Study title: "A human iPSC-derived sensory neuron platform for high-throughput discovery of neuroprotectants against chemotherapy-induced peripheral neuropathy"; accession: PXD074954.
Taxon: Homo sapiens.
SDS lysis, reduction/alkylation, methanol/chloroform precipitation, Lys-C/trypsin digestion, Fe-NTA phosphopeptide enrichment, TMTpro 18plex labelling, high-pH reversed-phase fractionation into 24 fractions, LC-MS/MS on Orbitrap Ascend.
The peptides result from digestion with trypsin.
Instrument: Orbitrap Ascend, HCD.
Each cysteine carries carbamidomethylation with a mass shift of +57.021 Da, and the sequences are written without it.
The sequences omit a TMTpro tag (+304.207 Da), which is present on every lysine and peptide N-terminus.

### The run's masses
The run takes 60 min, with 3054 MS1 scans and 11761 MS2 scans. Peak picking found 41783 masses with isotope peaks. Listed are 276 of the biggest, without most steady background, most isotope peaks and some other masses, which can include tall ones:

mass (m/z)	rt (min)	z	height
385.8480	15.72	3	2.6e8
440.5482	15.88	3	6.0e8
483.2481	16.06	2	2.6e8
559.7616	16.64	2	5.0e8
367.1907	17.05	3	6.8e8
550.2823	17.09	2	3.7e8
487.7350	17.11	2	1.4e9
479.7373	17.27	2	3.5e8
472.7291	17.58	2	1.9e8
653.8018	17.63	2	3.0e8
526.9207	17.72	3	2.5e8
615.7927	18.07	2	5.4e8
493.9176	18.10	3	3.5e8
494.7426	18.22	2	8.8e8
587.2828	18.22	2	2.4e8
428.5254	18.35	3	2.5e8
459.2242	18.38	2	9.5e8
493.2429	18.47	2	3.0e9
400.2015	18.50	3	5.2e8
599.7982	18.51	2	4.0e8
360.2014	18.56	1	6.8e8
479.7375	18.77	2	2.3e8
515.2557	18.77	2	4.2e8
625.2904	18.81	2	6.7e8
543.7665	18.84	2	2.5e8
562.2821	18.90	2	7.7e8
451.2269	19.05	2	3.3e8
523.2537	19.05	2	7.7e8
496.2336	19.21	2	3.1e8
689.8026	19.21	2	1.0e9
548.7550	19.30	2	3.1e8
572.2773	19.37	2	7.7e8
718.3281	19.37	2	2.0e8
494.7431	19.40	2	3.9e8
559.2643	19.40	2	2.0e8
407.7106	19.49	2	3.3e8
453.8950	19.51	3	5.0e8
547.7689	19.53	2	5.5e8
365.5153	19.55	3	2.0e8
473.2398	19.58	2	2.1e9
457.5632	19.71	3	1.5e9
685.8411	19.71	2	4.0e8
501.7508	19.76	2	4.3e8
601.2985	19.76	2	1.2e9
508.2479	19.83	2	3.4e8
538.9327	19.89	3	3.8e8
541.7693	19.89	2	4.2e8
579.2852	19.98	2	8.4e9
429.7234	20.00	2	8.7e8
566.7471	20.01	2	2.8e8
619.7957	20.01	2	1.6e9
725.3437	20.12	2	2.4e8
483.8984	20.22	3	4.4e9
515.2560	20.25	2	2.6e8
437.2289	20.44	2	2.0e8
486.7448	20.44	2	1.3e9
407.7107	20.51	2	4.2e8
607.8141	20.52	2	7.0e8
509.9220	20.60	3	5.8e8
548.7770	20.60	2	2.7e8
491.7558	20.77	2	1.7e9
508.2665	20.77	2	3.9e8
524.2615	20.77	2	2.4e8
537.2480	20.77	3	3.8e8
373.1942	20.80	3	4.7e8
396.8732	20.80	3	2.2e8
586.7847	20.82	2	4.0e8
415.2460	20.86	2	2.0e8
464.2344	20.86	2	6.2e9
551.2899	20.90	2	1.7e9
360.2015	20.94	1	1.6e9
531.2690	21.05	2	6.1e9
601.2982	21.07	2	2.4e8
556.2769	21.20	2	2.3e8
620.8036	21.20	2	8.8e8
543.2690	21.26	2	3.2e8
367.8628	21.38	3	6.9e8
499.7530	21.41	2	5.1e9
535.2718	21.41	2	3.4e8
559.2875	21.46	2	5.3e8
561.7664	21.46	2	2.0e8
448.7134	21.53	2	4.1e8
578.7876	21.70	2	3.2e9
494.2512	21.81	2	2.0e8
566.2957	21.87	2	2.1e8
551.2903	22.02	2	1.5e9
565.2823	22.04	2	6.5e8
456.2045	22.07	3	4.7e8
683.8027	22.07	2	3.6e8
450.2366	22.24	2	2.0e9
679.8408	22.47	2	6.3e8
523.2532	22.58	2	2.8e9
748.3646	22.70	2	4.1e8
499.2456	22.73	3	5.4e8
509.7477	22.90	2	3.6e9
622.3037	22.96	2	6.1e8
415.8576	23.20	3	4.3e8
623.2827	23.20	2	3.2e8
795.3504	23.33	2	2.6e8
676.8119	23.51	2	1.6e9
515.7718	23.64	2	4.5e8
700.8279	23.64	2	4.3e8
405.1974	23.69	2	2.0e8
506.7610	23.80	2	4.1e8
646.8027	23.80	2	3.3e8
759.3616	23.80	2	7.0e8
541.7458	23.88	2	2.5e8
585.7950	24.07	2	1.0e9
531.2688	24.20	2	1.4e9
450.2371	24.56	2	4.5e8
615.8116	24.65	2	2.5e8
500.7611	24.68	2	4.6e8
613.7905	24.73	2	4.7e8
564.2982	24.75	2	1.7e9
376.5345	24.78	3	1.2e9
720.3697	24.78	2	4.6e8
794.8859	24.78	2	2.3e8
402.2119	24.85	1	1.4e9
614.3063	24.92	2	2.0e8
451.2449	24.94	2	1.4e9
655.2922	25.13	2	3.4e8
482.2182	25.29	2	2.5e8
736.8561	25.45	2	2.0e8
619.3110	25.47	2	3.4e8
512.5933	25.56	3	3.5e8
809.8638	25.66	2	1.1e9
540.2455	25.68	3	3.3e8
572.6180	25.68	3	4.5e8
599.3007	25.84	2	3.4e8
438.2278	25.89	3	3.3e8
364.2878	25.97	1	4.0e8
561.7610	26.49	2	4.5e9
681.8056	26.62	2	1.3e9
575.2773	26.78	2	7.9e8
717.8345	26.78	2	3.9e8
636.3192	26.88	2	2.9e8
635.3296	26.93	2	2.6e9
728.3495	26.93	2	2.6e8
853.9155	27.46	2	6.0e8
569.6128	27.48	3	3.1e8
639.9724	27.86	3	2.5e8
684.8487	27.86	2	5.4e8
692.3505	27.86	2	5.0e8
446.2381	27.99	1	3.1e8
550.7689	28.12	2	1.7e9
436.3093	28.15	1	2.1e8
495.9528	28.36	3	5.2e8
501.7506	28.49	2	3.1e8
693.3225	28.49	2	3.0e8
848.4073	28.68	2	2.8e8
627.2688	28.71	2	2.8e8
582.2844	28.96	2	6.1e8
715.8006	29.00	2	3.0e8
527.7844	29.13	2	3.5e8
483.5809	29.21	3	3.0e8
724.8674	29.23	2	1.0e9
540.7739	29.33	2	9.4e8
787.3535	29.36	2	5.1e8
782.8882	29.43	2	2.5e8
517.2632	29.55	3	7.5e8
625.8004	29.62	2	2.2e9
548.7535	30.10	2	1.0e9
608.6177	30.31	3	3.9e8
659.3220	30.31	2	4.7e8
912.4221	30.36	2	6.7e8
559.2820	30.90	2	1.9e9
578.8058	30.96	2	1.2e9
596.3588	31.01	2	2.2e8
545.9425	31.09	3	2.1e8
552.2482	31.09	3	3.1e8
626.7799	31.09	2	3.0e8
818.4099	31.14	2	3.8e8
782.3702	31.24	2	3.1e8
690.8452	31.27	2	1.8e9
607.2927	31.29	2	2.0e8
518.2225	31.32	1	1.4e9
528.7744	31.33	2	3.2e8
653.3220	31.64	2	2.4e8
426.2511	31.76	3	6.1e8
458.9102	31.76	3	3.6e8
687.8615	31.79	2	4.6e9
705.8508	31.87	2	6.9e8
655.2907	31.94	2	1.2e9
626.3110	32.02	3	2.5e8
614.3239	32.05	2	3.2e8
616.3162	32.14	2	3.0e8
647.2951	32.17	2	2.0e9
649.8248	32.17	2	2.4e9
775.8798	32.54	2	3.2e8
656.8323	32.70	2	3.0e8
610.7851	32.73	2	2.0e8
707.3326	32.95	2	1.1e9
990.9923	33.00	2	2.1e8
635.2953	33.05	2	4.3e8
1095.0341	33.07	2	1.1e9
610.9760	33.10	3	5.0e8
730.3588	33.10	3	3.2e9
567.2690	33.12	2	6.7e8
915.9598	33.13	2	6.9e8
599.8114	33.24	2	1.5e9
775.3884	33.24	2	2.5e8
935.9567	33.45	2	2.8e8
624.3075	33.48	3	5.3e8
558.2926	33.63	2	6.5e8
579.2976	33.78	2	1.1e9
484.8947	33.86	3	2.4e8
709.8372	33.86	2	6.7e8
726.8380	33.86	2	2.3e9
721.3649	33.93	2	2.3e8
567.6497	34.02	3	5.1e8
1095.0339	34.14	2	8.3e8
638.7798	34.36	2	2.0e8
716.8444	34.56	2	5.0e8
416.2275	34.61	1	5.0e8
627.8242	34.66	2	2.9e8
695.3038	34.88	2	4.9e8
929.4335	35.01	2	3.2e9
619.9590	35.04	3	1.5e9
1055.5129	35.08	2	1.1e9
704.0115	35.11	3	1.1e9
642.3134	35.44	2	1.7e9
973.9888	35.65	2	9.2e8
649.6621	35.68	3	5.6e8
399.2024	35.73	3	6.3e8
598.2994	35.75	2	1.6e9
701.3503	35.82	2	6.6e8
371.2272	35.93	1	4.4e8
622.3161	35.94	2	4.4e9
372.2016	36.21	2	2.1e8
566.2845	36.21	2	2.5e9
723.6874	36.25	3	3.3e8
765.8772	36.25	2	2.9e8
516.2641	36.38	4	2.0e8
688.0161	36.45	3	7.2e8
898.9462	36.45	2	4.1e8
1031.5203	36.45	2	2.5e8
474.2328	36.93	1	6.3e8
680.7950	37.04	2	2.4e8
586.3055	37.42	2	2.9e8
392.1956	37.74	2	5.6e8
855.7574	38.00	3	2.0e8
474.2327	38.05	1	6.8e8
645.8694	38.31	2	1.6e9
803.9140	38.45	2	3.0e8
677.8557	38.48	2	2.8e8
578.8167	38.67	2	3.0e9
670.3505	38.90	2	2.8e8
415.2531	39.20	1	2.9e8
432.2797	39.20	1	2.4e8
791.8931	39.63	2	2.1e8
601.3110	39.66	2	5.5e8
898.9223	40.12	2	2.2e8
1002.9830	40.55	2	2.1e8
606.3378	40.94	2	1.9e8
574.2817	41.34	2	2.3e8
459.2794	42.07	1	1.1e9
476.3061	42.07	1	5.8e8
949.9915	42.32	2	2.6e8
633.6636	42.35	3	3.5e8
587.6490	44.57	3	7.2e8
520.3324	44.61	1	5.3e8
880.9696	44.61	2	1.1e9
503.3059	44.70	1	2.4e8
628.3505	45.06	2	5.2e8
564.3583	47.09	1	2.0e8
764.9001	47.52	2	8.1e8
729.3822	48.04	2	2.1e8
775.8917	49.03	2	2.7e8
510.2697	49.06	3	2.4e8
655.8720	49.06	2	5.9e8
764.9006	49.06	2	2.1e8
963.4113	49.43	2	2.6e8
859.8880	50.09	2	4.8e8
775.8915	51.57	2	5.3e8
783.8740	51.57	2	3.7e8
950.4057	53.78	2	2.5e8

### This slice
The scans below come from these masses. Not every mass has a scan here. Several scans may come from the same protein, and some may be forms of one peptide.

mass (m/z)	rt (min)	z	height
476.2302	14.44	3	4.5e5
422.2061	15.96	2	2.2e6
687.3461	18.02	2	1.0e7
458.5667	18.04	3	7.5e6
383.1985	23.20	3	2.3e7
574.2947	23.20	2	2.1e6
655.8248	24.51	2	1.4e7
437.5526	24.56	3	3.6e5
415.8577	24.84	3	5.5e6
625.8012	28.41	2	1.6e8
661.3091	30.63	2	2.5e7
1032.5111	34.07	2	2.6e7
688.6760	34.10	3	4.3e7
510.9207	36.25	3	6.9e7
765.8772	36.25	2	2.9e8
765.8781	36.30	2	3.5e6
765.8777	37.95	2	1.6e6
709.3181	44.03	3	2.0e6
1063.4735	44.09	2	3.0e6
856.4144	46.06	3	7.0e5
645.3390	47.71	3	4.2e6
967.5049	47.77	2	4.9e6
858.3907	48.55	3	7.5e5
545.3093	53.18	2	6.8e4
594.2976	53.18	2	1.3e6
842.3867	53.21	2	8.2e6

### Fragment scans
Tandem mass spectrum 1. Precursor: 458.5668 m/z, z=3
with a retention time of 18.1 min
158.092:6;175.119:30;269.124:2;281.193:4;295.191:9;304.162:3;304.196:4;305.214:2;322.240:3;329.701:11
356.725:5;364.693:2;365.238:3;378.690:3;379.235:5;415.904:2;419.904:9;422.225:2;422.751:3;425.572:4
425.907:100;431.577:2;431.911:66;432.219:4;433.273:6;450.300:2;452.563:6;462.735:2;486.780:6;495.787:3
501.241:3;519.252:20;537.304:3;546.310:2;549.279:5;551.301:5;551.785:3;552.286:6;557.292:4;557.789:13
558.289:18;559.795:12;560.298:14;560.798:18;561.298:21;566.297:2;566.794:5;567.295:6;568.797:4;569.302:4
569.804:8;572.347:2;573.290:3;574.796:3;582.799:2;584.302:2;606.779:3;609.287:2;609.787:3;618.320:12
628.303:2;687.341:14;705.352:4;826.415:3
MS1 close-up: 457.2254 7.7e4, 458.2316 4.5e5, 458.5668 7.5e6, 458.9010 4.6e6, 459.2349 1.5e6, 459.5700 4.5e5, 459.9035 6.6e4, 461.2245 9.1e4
Putative peptide: QRS(ph)VSQER [confident, 99%]
Protein: Rho GTPase-activating protein 21 (ARHGAP21, Q5T5U3)
Matched peaks:
175.119 y1
304.162 y2
432.219 y3
519.252 y4
618.320 y5
433.273 b1
295.191 b2 2+
378.690 b3 2+
158.092 y1-NH3
501.241 y4-H2O
687.341 y6-H3PO4
422.225 y7-H3PO4 2+
572.347 b2-NH3
329.701 b3-H3PO4 2+
379.235 b4-H3PO4 2+
422.751 b5-H3PO4 2+
462.735 b5-H2O 2+
486.780 b6-H3PO4 2+
551.301 b7-H3PO4 2+
425.907 parent-H3PO4 3+
452.563 parent-H2O 3+
305.214 whole tag

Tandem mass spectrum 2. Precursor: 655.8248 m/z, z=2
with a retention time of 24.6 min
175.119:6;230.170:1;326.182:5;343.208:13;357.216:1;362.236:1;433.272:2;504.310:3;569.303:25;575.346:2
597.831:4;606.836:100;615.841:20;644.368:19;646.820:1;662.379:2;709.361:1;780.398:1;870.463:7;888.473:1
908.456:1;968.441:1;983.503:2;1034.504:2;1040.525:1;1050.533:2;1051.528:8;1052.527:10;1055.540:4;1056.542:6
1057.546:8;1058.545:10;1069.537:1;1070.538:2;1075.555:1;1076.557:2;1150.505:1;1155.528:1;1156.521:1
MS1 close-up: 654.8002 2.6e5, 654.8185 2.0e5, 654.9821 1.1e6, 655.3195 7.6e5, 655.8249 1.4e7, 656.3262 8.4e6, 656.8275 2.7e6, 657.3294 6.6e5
Putative peptide: GAAAS(ph)PEPAR [confident, 99%]
Protein: Matrix-remodeling-associated protein 7 (MXRA7, P84157)
Matched peaks:
175.119 y1
343.208 y3
569.303 y5
362.236 b1
433.272 b2
504.310 b3
575.346 b4
968.441 b7
326.182 y3-NH3
709.361 y7-H3PO4
780.398 y8-H3PO4
644.368 b5-H3PO4
870.463 b7-H3PO4
606.836 parent-H3PO4 2+
646.820 parent-H2O 2+

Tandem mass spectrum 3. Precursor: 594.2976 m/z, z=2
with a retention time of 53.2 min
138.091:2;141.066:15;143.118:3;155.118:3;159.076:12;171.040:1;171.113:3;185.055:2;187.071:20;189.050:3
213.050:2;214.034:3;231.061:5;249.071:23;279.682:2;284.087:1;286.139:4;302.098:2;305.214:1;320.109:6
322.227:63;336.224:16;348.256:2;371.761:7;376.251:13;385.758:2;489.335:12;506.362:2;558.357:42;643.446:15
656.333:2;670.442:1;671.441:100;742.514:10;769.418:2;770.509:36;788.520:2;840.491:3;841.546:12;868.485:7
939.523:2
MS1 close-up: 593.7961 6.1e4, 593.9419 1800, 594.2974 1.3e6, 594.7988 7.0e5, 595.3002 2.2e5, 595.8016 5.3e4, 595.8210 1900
Putative peptide: ALS(ph)IVADD [confident, 99%]
Protein: Bridging integrator 3 (BIN3, Q9NQY0)
Matched peaks:
249.071 y2
320.109 y3
376.251 b1
489.335 b2
656.333 b3
769.418 b4
868.485 b5
939.523 b6
231.061 y2-H2O
302.098 y3-H2O
558.357 b3-H3PO4
671.441 b4-H3PO4
770.509 b5-H3PO4
841.546 b6-H3PO4
348.256 a1
840.491 a5
143.118 int. VA-CO
159.076 int. AD-CO
171.113 int. VA
187.071 int. AD
286.139 int. VAD
305.214 whole tag

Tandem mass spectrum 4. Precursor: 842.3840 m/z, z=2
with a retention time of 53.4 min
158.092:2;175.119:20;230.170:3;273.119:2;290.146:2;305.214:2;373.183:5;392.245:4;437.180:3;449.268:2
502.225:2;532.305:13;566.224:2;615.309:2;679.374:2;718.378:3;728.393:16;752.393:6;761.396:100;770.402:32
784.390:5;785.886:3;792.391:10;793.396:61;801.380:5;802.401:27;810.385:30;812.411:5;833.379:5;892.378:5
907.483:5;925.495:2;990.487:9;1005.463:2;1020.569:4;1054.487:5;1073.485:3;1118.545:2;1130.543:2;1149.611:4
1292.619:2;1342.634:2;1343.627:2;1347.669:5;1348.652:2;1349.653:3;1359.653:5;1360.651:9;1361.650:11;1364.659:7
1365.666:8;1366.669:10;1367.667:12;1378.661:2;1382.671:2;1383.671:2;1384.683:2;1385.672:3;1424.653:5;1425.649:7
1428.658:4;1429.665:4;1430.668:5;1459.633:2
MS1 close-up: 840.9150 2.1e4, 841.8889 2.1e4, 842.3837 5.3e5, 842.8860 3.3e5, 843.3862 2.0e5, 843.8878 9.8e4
Putative peptide: SGT(ph)FDLLEM(ox)DR [confident, 99%]
Protein: 4'-phosphopantetheine phosphatase (PANK4, Q9NVE7)
Matched peaks:
175.119 y1
290.146 y2
437.180 y3
566.224 y4
792.391 y6
1054.487 y8
392.245 b1
449.268 b2
892.378 b5
1005.463 b6
1118.545 b7
158.092 y1-NH3
273.119 y2-NH3
373.183 y3-CH4SO
502.225 y4-CH4SO
615.309 y5-CH4SO
728.393 y6-CH4SO
990.487 y8-CH4SO
532.305 b3-H3PO4
679.374 b4-H3PO4
907.483 b6-H3PO4
1020.569 b7-H3PO4
1149.611 b8-H3PO4
793.396 parent-H3PO4 2+
810.385 parent-CH4SO 2+
833.379 parent-H2O 2+
305.214 whole tag

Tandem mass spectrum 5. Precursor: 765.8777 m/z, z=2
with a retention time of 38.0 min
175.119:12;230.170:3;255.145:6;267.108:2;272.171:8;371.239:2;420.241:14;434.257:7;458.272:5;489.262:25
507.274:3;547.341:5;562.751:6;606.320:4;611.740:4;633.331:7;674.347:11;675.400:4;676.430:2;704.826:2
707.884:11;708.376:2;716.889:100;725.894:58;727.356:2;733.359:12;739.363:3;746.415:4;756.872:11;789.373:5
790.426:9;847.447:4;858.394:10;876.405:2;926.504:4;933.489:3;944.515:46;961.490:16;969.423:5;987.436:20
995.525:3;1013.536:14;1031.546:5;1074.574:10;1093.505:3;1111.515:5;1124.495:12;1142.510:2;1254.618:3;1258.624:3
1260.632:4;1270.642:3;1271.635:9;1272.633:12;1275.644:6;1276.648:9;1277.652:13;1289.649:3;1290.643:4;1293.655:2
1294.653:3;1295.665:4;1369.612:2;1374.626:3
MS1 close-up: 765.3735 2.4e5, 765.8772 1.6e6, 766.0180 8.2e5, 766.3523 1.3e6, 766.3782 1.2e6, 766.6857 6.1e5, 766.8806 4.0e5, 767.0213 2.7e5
Putative peptide: DS(ph)PTLSNSGIR [confident, 99%]
Protein: Endoplasmic reticulum transmembrane helix translocase (ATP13A1, Q9HD20)
Matched peaks:
175.119 y1
633.331 y6
746.415 y7
944.515 y9
1111.515 y10
420.241 b1
926.504 y9-H2O
1013.536 y10-H3PO4
1093.505 y10-H2O
507.274 y10-H3PO4 2+
489.262 b2-H3PO4
716.889 parent-H3PO4 2+
756.872 parent-H2O 2+

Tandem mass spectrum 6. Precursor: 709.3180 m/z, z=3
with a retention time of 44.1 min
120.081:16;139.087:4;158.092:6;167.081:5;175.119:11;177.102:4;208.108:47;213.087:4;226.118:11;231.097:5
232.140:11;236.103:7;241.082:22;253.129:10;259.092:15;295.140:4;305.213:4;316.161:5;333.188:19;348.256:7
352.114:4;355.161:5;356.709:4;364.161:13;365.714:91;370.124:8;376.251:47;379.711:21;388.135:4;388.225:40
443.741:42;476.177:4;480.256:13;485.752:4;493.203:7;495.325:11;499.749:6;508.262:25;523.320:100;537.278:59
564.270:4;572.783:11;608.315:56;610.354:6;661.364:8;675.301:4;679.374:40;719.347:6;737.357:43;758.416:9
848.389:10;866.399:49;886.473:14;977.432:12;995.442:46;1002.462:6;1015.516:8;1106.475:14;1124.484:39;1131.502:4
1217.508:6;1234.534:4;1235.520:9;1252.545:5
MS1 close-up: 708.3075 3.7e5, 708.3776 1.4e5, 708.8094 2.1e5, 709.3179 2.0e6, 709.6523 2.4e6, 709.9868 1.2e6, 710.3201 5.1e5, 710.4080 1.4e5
Putative peptide: AFSS(ph)PQEEEEAGFTGR [confident, 98%]
Protein: Elongin-A (ELOA, Q14241)
Matched peaks:
175.119 y1
232.140 y2
333.188 y3
480.256 y4
537.278 y5
608.315 y6
737.357 y7
866.399 y8
995.442 y9
1124.484 y10
1252.545 y11
675.301 y12 2+
376.251 b1
523.320 b2
610.354 b3
1002.462 b6
1131.502 b7
158.092 y1-NH3
316.161 y3-NH3
719.347 y7-H2O
848.389 y8-H2O
977.432 y9-H2O
1106.475 y10-H2O
1234.534 y11-H2O
1235.520 y11-NH3
679.374 b4-H3PO4
348.256 a1
495.325 a2
226.118 int. PQ
231.097 int. EE-CO
241.082 int. EE-H2O
259.092 int. EE
355.161 int. PQE
370.124 int. EEE-H2O
388.135 int. EEE
120.081 F immonium
305.213 whole tag

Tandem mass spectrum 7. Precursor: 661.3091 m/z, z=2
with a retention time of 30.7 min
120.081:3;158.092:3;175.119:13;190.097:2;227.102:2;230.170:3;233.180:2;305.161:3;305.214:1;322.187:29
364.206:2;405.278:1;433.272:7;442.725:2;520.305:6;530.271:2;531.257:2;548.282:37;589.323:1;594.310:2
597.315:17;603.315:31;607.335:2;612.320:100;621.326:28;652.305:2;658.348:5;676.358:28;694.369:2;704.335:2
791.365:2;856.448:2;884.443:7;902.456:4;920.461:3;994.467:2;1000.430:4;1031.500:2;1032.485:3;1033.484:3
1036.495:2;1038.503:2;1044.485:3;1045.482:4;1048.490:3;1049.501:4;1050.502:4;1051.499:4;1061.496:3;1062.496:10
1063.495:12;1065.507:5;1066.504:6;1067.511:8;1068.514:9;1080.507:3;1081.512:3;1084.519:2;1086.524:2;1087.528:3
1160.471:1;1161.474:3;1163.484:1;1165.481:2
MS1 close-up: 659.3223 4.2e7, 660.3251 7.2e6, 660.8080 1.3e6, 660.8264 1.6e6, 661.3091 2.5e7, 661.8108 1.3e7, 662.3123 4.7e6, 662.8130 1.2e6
Putative peptide: QSSS(ph)PEFR [confident, 98%]
Protein: E3 ubiquitin-protein ligase Topors (TOPORS, Q9NS56)
Matched peaks:
175.119 y1
322.187 y2
548.282 y4
433.272 b1
520.305 b2
607.335 b3
1000.430 b6
158.092 y1-NH3
305.161 y2-NH3
530.271 y4-H2O
531.257 y4-NH3
704.335 y6-H3PO4
791.365 y7-H3PO4
589.323 b3-H2O
676.358 b4-H3PO4
902.456 b6-H3PO4
405.278 a1
612.320 parent-H3PO4 2+
652.305 parent-H2O 2+
227.102 int. PE
120.081 F immonium
305.214 whole tag

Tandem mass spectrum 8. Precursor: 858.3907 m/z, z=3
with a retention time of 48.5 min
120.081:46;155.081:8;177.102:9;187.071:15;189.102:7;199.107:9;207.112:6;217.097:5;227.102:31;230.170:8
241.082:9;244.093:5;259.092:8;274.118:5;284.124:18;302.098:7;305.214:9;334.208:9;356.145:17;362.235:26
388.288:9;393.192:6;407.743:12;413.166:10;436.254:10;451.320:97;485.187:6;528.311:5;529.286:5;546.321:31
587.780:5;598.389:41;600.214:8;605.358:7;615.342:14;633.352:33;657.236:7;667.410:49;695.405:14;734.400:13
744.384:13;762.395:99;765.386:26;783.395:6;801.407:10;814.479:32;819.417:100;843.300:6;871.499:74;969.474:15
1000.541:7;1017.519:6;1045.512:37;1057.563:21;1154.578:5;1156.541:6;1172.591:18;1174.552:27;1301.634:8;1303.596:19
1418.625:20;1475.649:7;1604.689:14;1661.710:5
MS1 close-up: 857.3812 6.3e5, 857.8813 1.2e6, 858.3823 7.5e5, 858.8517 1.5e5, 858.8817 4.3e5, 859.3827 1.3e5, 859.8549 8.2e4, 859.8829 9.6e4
Putative peptide: GPSSEGPEEEDGEGFS(ph)FK [confident, 99%]
Protein: Matrix-remodeling-associated protein 7 (MXRA7, P84157)
Matched peaks:
451.320 y1
598.389 y2
765.386 y3
969.474 y5
362.235 b1
546.321 b3
633.352 b4
762.395 b5
819.417 b6
1045.512 b8
1174.552 b9
1303.596 b10
1418.625 b11
1475.649 b12
1604.689 b13
1661.710 b14
667.410 y3-H3PO4
334.208 y3-H3PO4 2+
814.479 y4-H3PO4
407.743 y4-H3PO4 2+
871.499 y5-H3PO4
436.254 y5-H3PO4 2+
1000.541 y6-H3PO4
1057.563 y7-H3PO4
529.286 y7-H3PO4 2+
1172.591 y8-H3PO4
1301.634 y9-H3PO4
528.311 b3-H2O
615.342 b4-H2O
744.384 b5-H2O
801.407 b6-H2O
1156.541 b9-H2O
605.358 a4
734.400 a5
1017.519 a8
155.081 int. GP
187.071 int. EG
199.107 int. PE-CO
227.102 int. PE
241.082 int. EE-H2O
244.093 int. GEG
259.092 int. EE
284.124 int. EGP
302.098 int. EDG
356.145 int. PEE
413.166 int. EGPE
485.187 int. PEEE
600.214 int. PEEED
657.236 int. PEEEDG
120.081 F immonium
305.214 whole tag

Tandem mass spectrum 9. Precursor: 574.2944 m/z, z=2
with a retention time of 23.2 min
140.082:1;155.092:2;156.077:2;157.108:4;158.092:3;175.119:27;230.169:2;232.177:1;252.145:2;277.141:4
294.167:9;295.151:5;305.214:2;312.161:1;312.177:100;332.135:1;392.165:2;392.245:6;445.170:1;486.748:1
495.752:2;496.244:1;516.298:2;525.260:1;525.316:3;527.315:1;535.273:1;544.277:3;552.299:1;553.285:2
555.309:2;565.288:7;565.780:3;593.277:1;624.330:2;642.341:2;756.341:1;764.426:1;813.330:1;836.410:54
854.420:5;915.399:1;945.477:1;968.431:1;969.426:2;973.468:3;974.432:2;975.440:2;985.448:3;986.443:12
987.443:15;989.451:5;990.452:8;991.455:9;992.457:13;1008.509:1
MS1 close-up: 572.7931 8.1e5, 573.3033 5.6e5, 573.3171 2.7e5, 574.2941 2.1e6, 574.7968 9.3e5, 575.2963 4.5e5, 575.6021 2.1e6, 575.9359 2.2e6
Putative peptide: no reliable match

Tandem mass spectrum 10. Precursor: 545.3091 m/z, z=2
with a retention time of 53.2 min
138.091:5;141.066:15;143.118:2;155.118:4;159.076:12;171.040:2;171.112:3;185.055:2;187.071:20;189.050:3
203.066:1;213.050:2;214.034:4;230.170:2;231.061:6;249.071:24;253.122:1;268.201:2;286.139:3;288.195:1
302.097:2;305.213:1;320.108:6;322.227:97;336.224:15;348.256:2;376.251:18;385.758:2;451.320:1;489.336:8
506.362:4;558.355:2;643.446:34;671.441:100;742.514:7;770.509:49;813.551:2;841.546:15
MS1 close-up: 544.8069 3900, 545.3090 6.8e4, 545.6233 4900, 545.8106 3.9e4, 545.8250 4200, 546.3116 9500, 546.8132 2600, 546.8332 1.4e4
Against scan 3, the neutral mass is about 97.98 Da lighter. Recurring here: scan 3's b1, b2, y2 and y3. Shifted by that mass: that scan's b3 to 558.355, b4 to 671.441, b5 to 770.509, b6 to 841.546.
Putative peptide: ALS(-h2o)IVADD [fairly confident, 90%]
Protein: Bridging integrator 3 (BIN3, Q9NQY0)
Matched peaks:
249.071 y2
320.108 y3
376.251 b1
489.336 b2
558.355 b3
671.441 b4
770.509 b5
841.546 b6
231.061 y2-H2O
302.097 y3-H2O
348.256 a1
643.446 a4
742.514 a5
813.551 a6
143.118 int. VA-CO
159.076 int. AD-CO
171.112 int. VA
187.071 int. AD
286.139 int. VAD
305.213 whole tag

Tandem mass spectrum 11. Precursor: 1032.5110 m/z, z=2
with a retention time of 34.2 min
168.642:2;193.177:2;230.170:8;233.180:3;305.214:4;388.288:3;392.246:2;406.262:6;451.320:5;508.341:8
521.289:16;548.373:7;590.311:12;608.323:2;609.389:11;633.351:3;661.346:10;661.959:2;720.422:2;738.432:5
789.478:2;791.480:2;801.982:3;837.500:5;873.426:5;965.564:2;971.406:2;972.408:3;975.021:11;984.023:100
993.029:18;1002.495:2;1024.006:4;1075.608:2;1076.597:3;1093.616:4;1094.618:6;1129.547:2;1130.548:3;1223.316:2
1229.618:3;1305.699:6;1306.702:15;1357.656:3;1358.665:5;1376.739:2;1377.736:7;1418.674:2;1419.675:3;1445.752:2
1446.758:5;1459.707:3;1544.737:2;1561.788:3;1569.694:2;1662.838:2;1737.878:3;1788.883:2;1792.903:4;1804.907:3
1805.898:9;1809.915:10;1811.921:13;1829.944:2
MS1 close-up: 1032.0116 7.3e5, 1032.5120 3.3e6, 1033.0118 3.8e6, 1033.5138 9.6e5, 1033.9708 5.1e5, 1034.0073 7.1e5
Putative peptide: TDS(ph)APDQQVETGK [confident, 99%]
Protein: Rho GTPase-activating protein 21 (ARHGAP21, Q5T5U3)
Matched peaks:
451.320 y1
508.341 y2
609.389 y3
738.432 y4
837.500 y5
965.564 y6
1093.616 y7
1305.699 y9
1376.739 y10
406.262 b1
521.289 b2
971.406 b6
720.422 y4-H2O
1075.608 y7-H2O
1076.597 y7-NH3
1445.752 y11-H3PO4
590.311 b3-H3PO4
661.346 b4-H3PO4
873.426 b6-H3PO4
1129.547 b8-H3PO4
1357.656 b10-H3PO4
1024.006 parent-NH3 2+
305.214 whole tag
1130.548 b8-H3PO4 M+1
1358.665 b10-H3PO4 M+1

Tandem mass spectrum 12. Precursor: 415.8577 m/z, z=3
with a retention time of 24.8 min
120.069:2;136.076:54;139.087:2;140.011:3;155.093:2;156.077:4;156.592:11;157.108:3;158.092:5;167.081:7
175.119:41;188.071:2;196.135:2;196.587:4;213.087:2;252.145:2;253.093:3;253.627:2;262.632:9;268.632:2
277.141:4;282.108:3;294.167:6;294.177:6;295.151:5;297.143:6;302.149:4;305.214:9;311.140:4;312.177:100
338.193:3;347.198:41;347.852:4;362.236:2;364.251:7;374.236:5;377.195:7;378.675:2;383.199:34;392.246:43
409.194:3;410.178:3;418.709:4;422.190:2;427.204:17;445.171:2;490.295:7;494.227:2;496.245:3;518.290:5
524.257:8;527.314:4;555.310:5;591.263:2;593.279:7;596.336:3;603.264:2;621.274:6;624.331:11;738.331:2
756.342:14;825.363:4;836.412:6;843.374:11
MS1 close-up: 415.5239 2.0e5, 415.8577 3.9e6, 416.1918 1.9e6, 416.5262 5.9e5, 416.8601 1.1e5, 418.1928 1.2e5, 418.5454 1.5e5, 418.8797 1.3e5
Putative peptide: SYS(ph)PDHR [confident, 99%]
Protein: Elongin-A (ELOA, Q14241)
Matched peaks:
175.119 y1
312.177 y2
156.592 y2 2+
427.204 y3
524.257 y4
262.632 y4 2+
392.246 b1
555.310 b2
157.108 y1-H2O
158.092 y1-NH3
294.167 y2-H2O
295.151 y2-NH3
409.194 y3-H2O
253.627 y4-H2O 2+
593.279 y5-H3PO4
297.143 y5-H3PO4 2+
756.342 y6-H3PO4
378.675 y6-H3PO4 2+
624.331 b3-H3PO4
836.412 b5-H3PO4
364.251 a1
527.314 a2
383.199 parent-H3PO4 3+
410.178 parent-NH3 3+
213.087 int. PD
253.093 int. DH
136.076 Y immonium
305.214 whole tag

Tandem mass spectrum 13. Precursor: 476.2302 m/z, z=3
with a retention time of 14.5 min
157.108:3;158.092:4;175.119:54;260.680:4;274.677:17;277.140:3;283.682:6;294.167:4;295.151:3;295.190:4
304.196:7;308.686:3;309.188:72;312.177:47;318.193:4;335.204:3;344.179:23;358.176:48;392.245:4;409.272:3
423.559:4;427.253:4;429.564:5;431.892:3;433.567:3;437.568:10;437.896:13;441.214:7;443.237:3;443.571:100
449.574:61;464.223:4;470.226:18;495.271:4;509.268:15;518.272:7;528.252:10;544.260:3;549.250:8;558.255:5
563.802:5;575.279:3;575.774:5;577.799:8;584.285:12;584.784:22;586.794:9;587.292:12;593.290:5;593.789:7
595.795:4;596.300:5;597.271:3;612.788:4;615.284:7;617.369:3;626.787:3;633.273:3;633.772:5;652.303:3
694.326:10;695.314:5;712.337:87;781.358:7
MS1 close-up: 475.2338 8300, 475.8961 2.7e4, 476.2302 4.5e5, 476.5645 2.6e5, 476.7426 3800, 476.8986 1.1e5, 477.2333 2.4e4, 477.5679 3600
Putative peptide: SRS(ph)PSSEHR [confident, 99%]
Protein: PHD and RING finger domain-containing protein 1 (PHRF1, Q9P1Y6)
Matched peaks:
175.119 y1
312.177 y2
528.252 y4
615.284 y5
712.337 y6
392.245 b1
274.677 b2 2+
358.176 b3 2+
558.255 b7 2+
626.787 b8 2+
157.108 y1-H2O
158.092 y1-NH3
294.167 y2-H2O
295.151 y2-NH3
597.271 y5-H2O
694.326 y6-H2O
695.314 y6-NH3
781.358 y7-H3PO4
617.369 b3-H3PO4
309.188 b3-H3PO4 2+
509.268 b7-H3PO4 2+
549.250 b7-H2O 2+
577.799 b8-H3PO4 2+
443.571 parent-H3PO4 3+
470.226 parent-H2O 3+

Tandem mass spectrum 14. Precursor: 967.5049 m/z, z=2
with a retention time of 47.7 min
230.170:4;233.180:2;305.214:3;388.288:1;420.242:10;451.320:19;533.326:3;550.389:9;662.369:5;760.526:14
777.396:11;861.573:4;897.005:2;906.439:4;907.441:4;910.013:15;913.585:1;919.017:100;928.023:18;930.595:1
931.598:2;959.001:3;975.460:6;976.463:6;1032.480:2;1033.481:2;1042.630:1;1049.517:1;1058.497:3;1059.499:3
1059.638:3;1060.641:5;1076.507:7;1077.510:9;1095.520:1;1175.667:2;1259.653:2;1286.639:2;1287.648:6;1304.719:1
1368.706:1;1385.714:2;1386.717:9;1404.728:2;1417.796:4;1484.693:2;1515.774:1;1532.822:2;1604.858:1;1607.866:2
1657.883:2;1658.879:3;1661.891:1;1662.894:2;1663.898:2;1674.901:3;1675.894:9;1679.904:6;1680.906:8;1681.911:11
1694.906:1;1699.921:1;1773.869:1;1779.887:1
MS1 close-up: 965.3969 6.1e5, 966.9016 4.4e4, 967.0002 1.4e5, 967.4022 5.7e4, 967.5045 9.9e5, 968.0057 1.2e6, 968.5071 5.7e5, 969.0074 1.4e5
Putative peptide: DLEDES(ph)TPIVK [fairly confident, 95%]
Protein: Endoplasmic reticulum transmembrane helix translocase (ATP13A1, Q9HD20)
Matched peaks:
451.320 y1
550.389 y2
760.526 y4
861.573 y5
420.242 b1
533.326 b2
662.369 b3
777.396 b4
906.439 b5
930.595 y6-H3PO4
1059.638 y7-H3PO4
975.460 b6-H3PO4
1076.507 b7-H3PO4
1286.639 b9-H3PO4
1385.714 b10-H3PO4
305.214 whole tag
907.441 b5 M+1
976.463 b6-H3PO4 M+1

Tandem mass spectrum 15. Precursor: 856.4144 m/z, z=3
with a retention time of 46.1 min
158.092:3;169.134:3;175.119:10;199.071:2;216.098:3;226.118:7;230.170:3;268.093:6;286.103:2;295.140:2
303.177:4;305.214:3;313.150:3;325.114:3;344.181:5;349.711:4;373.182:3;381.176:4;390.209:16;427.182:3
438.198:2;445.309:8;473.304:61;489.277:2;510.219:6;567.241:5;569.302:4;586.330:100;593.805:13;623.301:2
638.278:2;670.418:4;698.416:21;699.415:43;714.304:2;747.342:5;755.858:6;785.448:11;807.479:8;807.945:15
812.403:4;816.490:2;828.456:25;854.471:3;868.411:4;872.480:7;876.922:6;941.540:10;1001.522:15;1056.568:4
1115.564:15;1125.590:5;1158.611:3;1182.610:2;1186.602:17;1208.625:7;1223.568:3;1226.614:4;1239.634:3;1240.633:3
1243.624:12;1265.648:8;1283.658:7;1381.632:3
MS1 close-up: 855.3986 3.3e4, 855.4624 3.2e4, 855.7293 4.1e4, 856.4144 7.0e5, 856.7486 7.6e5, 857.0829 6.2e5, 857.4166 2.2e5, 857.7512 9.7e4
Putative peptide: PAPQSSENAGTS(ph)DLELPVSQR [confident, 98%]
Protein: Rho GTPase-activating protein 21 (ARHGAP21, Q5T5U3)
Matched peaks:
175.119 y1
303.177 y2
390.209 y3
489.277 y4
586.330 y5
699.415 y6
828.456 y7
941.540 y8
1056.568 y9
1223.568 y10
1381.632 y12
473.304 b2
698.416 b4
785.448 b5
872.480 b6
1001.522 b7
1115.564 b8
1186.602 b9
1243.624 b10
158.092 y1-NH3
373.182 y3-NH3
569.302 y5-NH3
1125.590 y10-H3PO4
1283.658 y12-H3PO4
854.471 b6-H2O
445.309 a2
670.418 a4
1158.611 a9
216.098 int. QS
226.118 int. PQ
295.140 int. PQS-H2O
313.150 int. PQS
305.214 whole tag

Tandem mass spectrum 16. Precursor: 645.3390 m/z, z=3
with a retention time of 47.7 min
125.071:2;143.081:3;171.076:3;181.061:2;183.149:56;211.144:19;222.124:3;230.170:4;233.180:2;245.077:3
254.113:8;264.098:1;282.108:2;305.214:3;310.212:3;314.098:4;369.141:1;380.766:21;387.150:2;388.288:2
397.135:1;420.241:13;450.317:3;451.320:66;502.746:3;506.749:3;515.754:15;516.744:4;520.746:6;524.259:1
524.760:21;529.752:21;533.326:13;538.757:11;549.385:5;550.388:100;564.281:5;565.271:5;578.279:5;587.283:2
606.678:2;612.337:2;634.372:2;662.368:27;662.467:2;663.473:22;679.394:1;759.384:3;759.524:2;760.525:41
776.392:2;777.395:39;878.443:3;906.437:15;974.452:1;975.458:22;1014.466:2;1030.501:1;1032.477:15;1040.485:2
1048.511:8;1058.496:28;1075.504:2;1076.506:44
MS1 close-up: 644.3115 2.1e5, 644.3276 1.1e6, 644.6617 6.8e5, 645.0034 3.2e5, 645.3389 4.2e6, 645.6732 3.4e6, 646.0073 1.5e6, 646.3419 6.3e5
Same neutral mass as scan 14, at another charge and at about the same time. Recurring here: that scan's b1, b2, b3, b4, b5, y1, y2 and y4.
Putative peptide: DLEDES(ph)TPIVK [fairly confident, 85%] / DLEDEST(ph)PIVK [doubtful, 15%]
Protein: Endoplasmic reticulum transmembrane helix translocase (ATP13A1, Q9HD20)
Matched peaks for the leading candidate:
451.320 y1
550.388 y2
663.473 y3
760.525 y4
380.766 y4 2+
420.241 b1
533.326 b2
662.368 b3
777.395 b4
906.437 b5
759.384 b4-H2O
975.458 b6-H3PO4
1076.506 b7-H3PO4
634.372 a3
878.443 a5
183.149 int. PI-CO
211.144 int. PI
245.077 int. ED
310.212 int. PIV
305.214 whole tag

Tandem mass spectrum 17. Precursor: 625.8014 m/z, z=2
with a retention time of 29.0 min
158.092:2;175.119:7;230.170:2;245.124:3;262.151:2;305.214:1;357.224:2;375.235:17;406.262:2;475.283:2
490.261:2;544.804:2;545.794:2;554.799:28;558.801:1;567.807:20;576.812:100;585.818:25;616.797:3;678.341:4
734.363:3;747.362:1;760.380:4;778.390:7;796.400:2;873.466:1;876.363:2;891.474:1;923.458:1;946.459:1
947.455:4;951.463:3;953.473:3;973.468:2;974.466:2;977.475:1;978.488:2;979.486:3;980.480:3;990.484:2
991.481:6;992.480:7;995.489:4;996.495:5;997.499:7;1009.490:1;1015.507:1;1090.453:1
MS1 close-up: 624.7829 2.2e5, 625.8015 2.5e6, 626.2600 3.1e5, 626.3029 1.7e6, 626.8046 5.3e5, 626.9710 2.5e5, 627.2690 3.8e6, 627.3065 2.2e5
Putative peptide: TS(ph)TSDLSR [fairly confident, 95%]
Protein: Rho GTPase-activating protein 21 (ARHGAP21, Q5T5U3)
Matched peaks:
175.119 y1
262.151 y2
375.235 y3
490.261 y4
678.341 y6
406.262 b1
876.363 b5
158.092 y1-NH3
245.124 y2-NH3
357.224 y3-H2O
747.362 y7-H3PO4
475.283 b2-H3PO4
778.390 b5-H3PO4
891.474 b6-H3PO4
576.812 parent-H3PO4 2+
616.797 parent-H2O 2+
305.214 whole tag

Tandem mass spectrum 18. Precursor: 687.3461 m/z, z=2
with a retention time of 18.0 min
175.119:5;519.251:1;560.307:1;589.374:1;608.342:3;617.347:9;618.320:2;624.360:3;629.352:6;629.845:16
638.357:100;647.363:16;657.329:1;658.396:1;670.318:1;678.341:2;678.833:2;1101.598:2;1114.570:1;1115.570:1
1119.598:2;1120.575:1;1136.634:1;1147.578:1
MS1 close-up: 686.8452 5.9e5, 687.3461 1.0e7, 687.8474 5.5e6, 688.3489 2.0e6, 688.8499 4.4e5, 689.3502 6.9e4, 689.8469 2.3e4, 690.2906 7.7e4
The same neutral mass as scan 1, at another charge and at about the same time. Recurring here: scan 1's y1, y4 and y5.
Putative peptide: QRS(ph)VSQER [confident, 99%]
Protein: Rho GTPase-activating protein 21 (ARHGAP21, Q5T5U3)
Matched peaks:
175.119 y1
519.251 y4
618.320 y5
589.374 b2
658.396 b3-H3PO4
1101.598 b7-H3PO4
638.357 parent-H3PO4 2+
678.341 parent-H2O 2+
678.833 parent-NH3 2+

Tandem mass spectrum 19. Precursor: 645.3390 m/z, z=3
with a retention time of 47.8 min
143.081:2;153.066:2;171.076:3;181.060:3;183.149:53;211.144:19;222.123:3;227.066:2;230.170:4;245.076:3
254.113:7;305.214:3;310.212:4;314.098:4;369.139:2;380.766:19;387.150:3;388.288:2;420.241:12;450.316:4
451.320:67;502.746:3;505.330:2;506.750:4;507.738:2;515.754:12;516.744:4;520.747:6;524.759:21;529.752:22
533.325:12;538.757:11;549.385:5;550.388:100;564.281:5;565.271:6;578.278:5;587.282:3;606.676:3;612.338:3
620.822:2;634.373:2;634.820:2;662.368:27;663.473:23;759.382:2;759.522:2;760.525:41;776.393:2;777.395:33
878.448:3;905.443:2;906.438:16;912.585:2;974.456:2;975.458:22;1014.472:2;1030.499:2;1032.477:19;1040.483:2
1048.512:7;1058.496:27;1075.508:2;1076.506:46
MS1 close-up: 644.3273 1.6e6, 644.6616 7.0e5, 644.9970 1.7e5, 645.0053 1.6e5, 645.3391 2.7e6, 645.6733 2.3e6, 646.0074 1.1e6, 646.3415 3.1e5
The same precursor as scan 16 and at about the same time. The peaks in common include scan 16's b3, b4, b5, y1, y2, y3, y4 and y4 2+.
Putative peptide: DLEDES(ph)TPIVK [fairly confident, 85%] / DLEDEST(ph)PIVK [doubtful, 10%]
Protein: Endoplasmic reticulum transmembrane helix translocase (ATP13A1, Q9HD20)
Matched peaks for the leading candidate:
451.320 y1
550.388 y2
663.473 y3
760.525 y4
380.766 y4 2+
420.241 b1
533.325 b2
662.368 b3
777.395 b4
906.438 b5
759.382 b4-H2O
975.458 b6-H3PO4
1076.506 b7-H3PO4
505.330 a2
634.373 a3
878.448 a5
183.149 int. PI-CO
211.144 int. PI
227.066 int. ED-H2O
245.076 int. ED
310.212 int. PIV
305.214 whole tag

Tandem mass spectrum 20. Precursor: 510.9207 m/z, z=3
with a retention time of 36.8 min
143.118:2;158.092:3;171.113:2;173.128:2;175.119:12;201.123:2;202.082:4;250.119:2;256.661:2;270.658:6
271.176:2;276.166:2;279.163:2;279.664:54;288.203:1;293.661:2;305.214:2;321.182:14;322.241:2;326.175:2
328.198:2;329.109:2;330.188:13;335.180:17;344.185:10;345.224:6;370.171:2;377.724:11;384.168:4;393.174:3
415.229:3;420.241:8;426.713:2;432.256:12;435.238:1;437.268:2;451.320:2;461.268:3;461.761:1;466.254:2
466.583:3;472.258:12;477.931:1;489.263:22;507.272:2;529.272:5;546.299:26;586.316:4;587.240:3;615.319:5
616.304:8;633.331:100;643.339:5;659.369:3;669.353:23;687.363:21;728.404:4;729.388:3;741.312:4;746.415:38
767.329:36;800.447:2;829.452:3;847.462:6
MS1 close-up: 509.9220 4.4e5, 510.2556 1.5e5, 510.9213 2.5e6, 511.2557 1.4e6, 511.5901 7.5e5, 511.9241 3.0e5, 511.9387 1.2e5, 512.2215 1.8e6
Same neutral mass as scan 5, at another charge. Recurring here: that scan's b1, y1, y6 and y7.
Putative peptide: DS(ph)PTLSNSGIR [confident, 99%]
Protein: Endoplasmic reticulum transmembrane helix translocase (ATP13A1, Q9HD20)
Matched peaks:
175.119 y1
288.203 y2
345.224 y3
432.256 y4
546.299 y5
633.331 y6
746.415 y7
847.462 y8
420.241 b1
587.240 b2
158.092 y1-NH3
271.176 y2-NH3
328.198 y3-NH3
415.229 y4-NH3
529.272 y5-NH3
615.319 y6-H2O
616.304 y6-NH3
728.404 y7-H2O
729.388 y7-NH3
829.452 y8-H2O
507.272 y10-H3PO4 2+
489.263 b2-H3PO4
586.316 b3-H3PO4
687.363 b4-H3PO4
767.329 b4-H2O
800.447 b5-H3PO4
143.118 int. GI-CO
171.113 int. GI
173.128 int. LS-CO
201.123 int. LS
202.082 int. SN
305.214 whole tag

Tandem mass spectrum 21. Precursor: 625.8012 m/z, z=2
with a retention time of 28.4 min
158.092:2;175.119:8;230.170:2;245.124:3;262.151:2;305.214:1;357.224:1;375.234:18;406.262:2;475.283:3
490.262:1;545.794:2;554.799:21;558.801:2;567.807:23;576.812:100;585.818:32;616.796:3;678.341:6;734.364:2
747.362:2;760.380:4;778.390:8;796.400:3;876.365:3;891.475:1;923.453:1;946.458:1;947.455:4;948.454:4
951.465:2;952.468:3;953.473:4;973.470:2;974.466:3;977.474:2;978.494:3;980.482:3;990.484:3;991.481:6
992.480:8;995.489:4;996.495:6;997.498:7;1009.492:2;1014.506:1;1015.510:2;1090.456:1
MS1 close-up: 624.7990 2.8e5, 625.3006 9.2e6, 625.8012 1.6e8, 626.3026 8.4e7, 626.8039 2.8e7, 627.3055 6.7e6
Same precursor as scan 17. Shared peaks include that scan's b1, b5, y1, y2, y3, y4 and y6.
Putative peptide: TS(ph)TSDLSR [fairly confident, 95%]
Protein: Rho GTPase-activating protein 21 (ARHGAP21, Q5T5U3)
Matched peaks:
175.119 y1
262.151 y2
375.234 y3
490.262 y4
678.341 y6
406.262 b1
876.365 b5
158.092 y1-NH3
245.124 y2-NH3
357.224 y3-H2O
747.362 y7-H3PO4
475.283 b2-H3PO4
778.390 b5-H3PO4
891.475 b6-H3PO4
576.812 parent-H3PO4 2+
616.796 parent-H2O 2+
305.214 whole tag

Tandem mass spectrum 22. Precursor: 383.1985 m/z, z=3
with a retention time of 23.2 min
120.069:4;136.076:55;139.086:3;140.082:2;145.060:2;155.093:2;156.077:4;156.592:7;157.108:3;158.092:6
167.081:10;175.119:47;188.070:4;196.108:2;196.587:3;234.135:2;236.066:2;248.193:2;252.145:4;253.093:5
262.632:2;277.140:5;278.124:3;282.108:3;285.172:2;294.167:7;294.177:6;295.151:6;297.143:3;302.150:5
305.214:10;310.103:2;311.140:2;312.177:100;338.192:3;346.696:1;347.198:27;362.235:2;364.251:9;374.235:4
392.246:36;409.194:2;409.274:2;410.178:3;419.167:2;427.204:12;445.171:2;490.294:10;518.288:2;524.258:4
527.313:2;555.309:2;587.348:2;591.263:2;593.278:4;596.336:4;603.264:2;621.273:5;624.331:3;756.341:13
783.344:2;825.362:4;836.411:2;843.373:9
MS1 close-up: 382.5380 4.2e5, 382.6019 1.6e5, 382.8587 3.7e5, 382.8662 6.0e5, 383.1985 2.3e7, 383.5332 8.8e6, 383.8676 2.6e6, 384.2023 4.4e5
Compared with scan 12, the neutral mass is about 97.98 Da lighter. Shared peaks include that scan's b1, b2, y1, y2, y2 2+, y3, y4 and y4 2+.
Putative peptide: SYS(-h2o)PDHR [fairly confident, 90%]
Protein: Elongin-A (ELOA, Q14241)
Matched peaks:
175.119 y1
312.177 y2
156.592 y2 2+
427.204 y3
524.258 y4
262.632 y4 2+
593.278 y5
297.143 y5 2+
756.341 y6
392.246 b1
555.309 b2
624.331 b3
836.411 b5
157.108 y1-H2O
158.092 y1-NH3
294.167 y2-H2O
295.151 y2-NH3
409.194 y3-H2O
410.178 y3-NH3
364.251 a1
527.313 a2
596.336 a3
139.086 int. S(-h2o)P-CO
167.081 int. S(-h2o)P
253.093 int. DH
282.108 int. S(-h2o)PD
419.167 int. S(-h2o)PDH
445.171 int. YS(-h2o)PD
136.076 Y immonium
305.214 whole tag

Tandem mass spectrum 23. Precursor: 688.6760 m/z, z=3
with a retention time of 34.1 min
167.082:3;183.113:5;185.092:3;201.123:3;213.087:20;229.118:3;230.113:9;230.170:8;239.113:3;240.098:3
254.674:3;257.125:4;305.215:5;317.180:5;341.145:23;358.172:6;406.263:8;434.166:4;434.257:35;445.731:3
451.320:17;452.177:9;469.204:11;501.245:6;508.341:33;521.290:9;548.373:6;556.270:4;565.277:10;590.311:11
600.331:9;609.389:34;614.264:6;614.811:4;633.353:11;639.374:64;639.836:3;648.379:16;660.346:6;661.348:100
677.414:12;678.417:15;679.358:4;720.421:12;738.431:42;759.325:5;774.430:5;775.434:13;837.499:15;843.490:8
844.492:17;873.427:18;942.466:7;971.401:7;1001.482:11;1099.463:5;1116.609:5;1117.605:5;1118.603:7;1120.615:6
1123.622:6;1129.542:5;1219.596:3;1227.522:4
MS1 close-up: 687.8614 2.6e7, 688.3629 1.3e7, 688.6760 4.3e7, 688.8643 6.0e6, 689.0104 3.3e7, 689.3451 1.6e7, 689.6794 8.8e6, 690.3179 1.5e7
The same neutral mass as scan 11, in a different charge state and at about the same time. The peaks in common include that scan's b1, b2, b6, y1, y2, y3, y4 and y5.
Putative peptide: TDS(ph)APDQQVETGK [confident, 99%]
Protein: Rho GTPase-activating protein 21 (ARHGAP21, Q5T5U3)
Matched peaks:
451.320 y1
508.341 y2
254.674 y2 2+
609.389 y3
738.431 y4
837.499 y5
406.263 b1
521.290 b2
759.325 b4
971.401 b6
1099.463 b7
1227.522 b8
720.421 y4-H2O
590.311 b3-H3PO4
661.348 b4-H3PO4
873.427 b6-H3PO4
1001.482 b7-H3PO4
1129.542 b8-H3PO4
185.092 int. PD-CO
201.123 int. VE-CO
213.087 int. PD
229.118 int. VE
257.125 int. QQ
341.145 int. PDQ
469.204 int. PDQQ
305.215 whole tag

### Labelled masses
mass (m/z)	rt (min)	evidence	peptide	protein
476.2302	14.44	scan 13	SRS(ph)PSSEHR	PHRF1
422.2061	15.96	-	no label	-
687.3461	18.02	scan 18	QRS(ph)VSQER	ARHGAP21
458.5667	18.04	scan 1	QRS(ph)VSQER	ARHGAP21
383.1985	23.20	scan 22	SYS(-h2o)PDHR	ELOA
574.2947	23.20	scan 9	no label	-
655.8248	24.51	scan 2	GAAAS(ph)PEPAR	MXRA7
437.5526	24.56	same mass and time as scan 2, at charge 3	GAAAS(ph)PEPAR	MXRA7
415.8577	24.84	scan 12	SYS(ph)PDHR	ELOA
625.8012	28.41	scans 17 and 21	TS(ph)TSDLSR	ARHGAP21
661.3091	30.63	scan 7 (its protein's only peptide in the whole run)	QSSS(ph)PEFR	TOPORS (rests on one peptide)
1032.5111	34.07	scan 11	TDS(ph)APDQQVETGK	ARHGAP21
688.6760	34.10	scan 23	TDS(ph)APDQQVETGK	ARHGAP21
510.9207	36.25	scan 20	DS(ph)PTLSNSGIR	ATP13A1
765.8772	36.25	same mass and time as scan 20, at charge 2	DS(ph)PTLSNSGIR	ATP13A1
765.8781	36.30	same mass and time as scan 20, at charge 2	DS(ph)PTLSNSGIR	ATP13A1
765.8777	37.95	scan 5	DS(ph)PTLSNSGIR	ATP13A1
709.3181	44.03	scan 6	AFSS(ph)PQEEEEAGFTGR	ELOA
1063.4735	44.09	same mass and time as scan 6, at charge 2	AFSS(ph)PQEEEEAGFTGR	ELOA
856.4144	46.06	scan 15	PAPQSSENAGTS(ph)DLELPVSQR	ARHGAP21
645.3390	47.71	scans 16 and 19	DLEDES(ph)TPIVK (site uncertain)	ATP13A1
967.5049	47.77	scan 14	DLEDES(ph)TPIVK	ATP13A1
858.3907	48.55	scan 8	GPSSEGPEEEDGEGFS(ph)FK	MXRA7
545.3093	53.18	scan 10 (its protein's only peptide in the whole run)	ALS(-h2o)IVADD	BIN3 (rests on one peptide)
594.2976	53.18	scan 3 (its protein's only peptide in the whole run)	ALS(ph)IVADD	BIN3 (rests on one peptide)
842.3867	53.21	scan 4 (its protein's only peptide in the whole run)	SGT(ph)FDLLEM(ox)DR	PANK4 (rests on one peptide)

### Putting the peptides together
- Scans 1, 11, 15, 17, 18, 21 and 23: 4 peptides of Rho GTPase-activating protein 21 (ARHGAP21, Q5T5U3). These scans cover residues 455-462, 669-681, 692-712 and 1860-1867 of its 1958 residues.
- Scans 2 and 8: 2 peptides of Matrix-remodeling-associated protein 7 (MXRA7, P84157). These scans cover residues 30-39 and 125-142 of its 204 residues.
- Scans 5, 14, 16, 19 and 20: 2 peptides of Endoplasmic reticulum transmembrane helix translocase (ATP13A1, Q9HD20). These scans cover residues 898-908 and 940-950 of its 1204 residues.
- Scans 6, 12 and 22: 2 peptides of Elongin-A (ELOA, Q14241). These scans cover residues 123-129 and 513-528 of its 772 residues.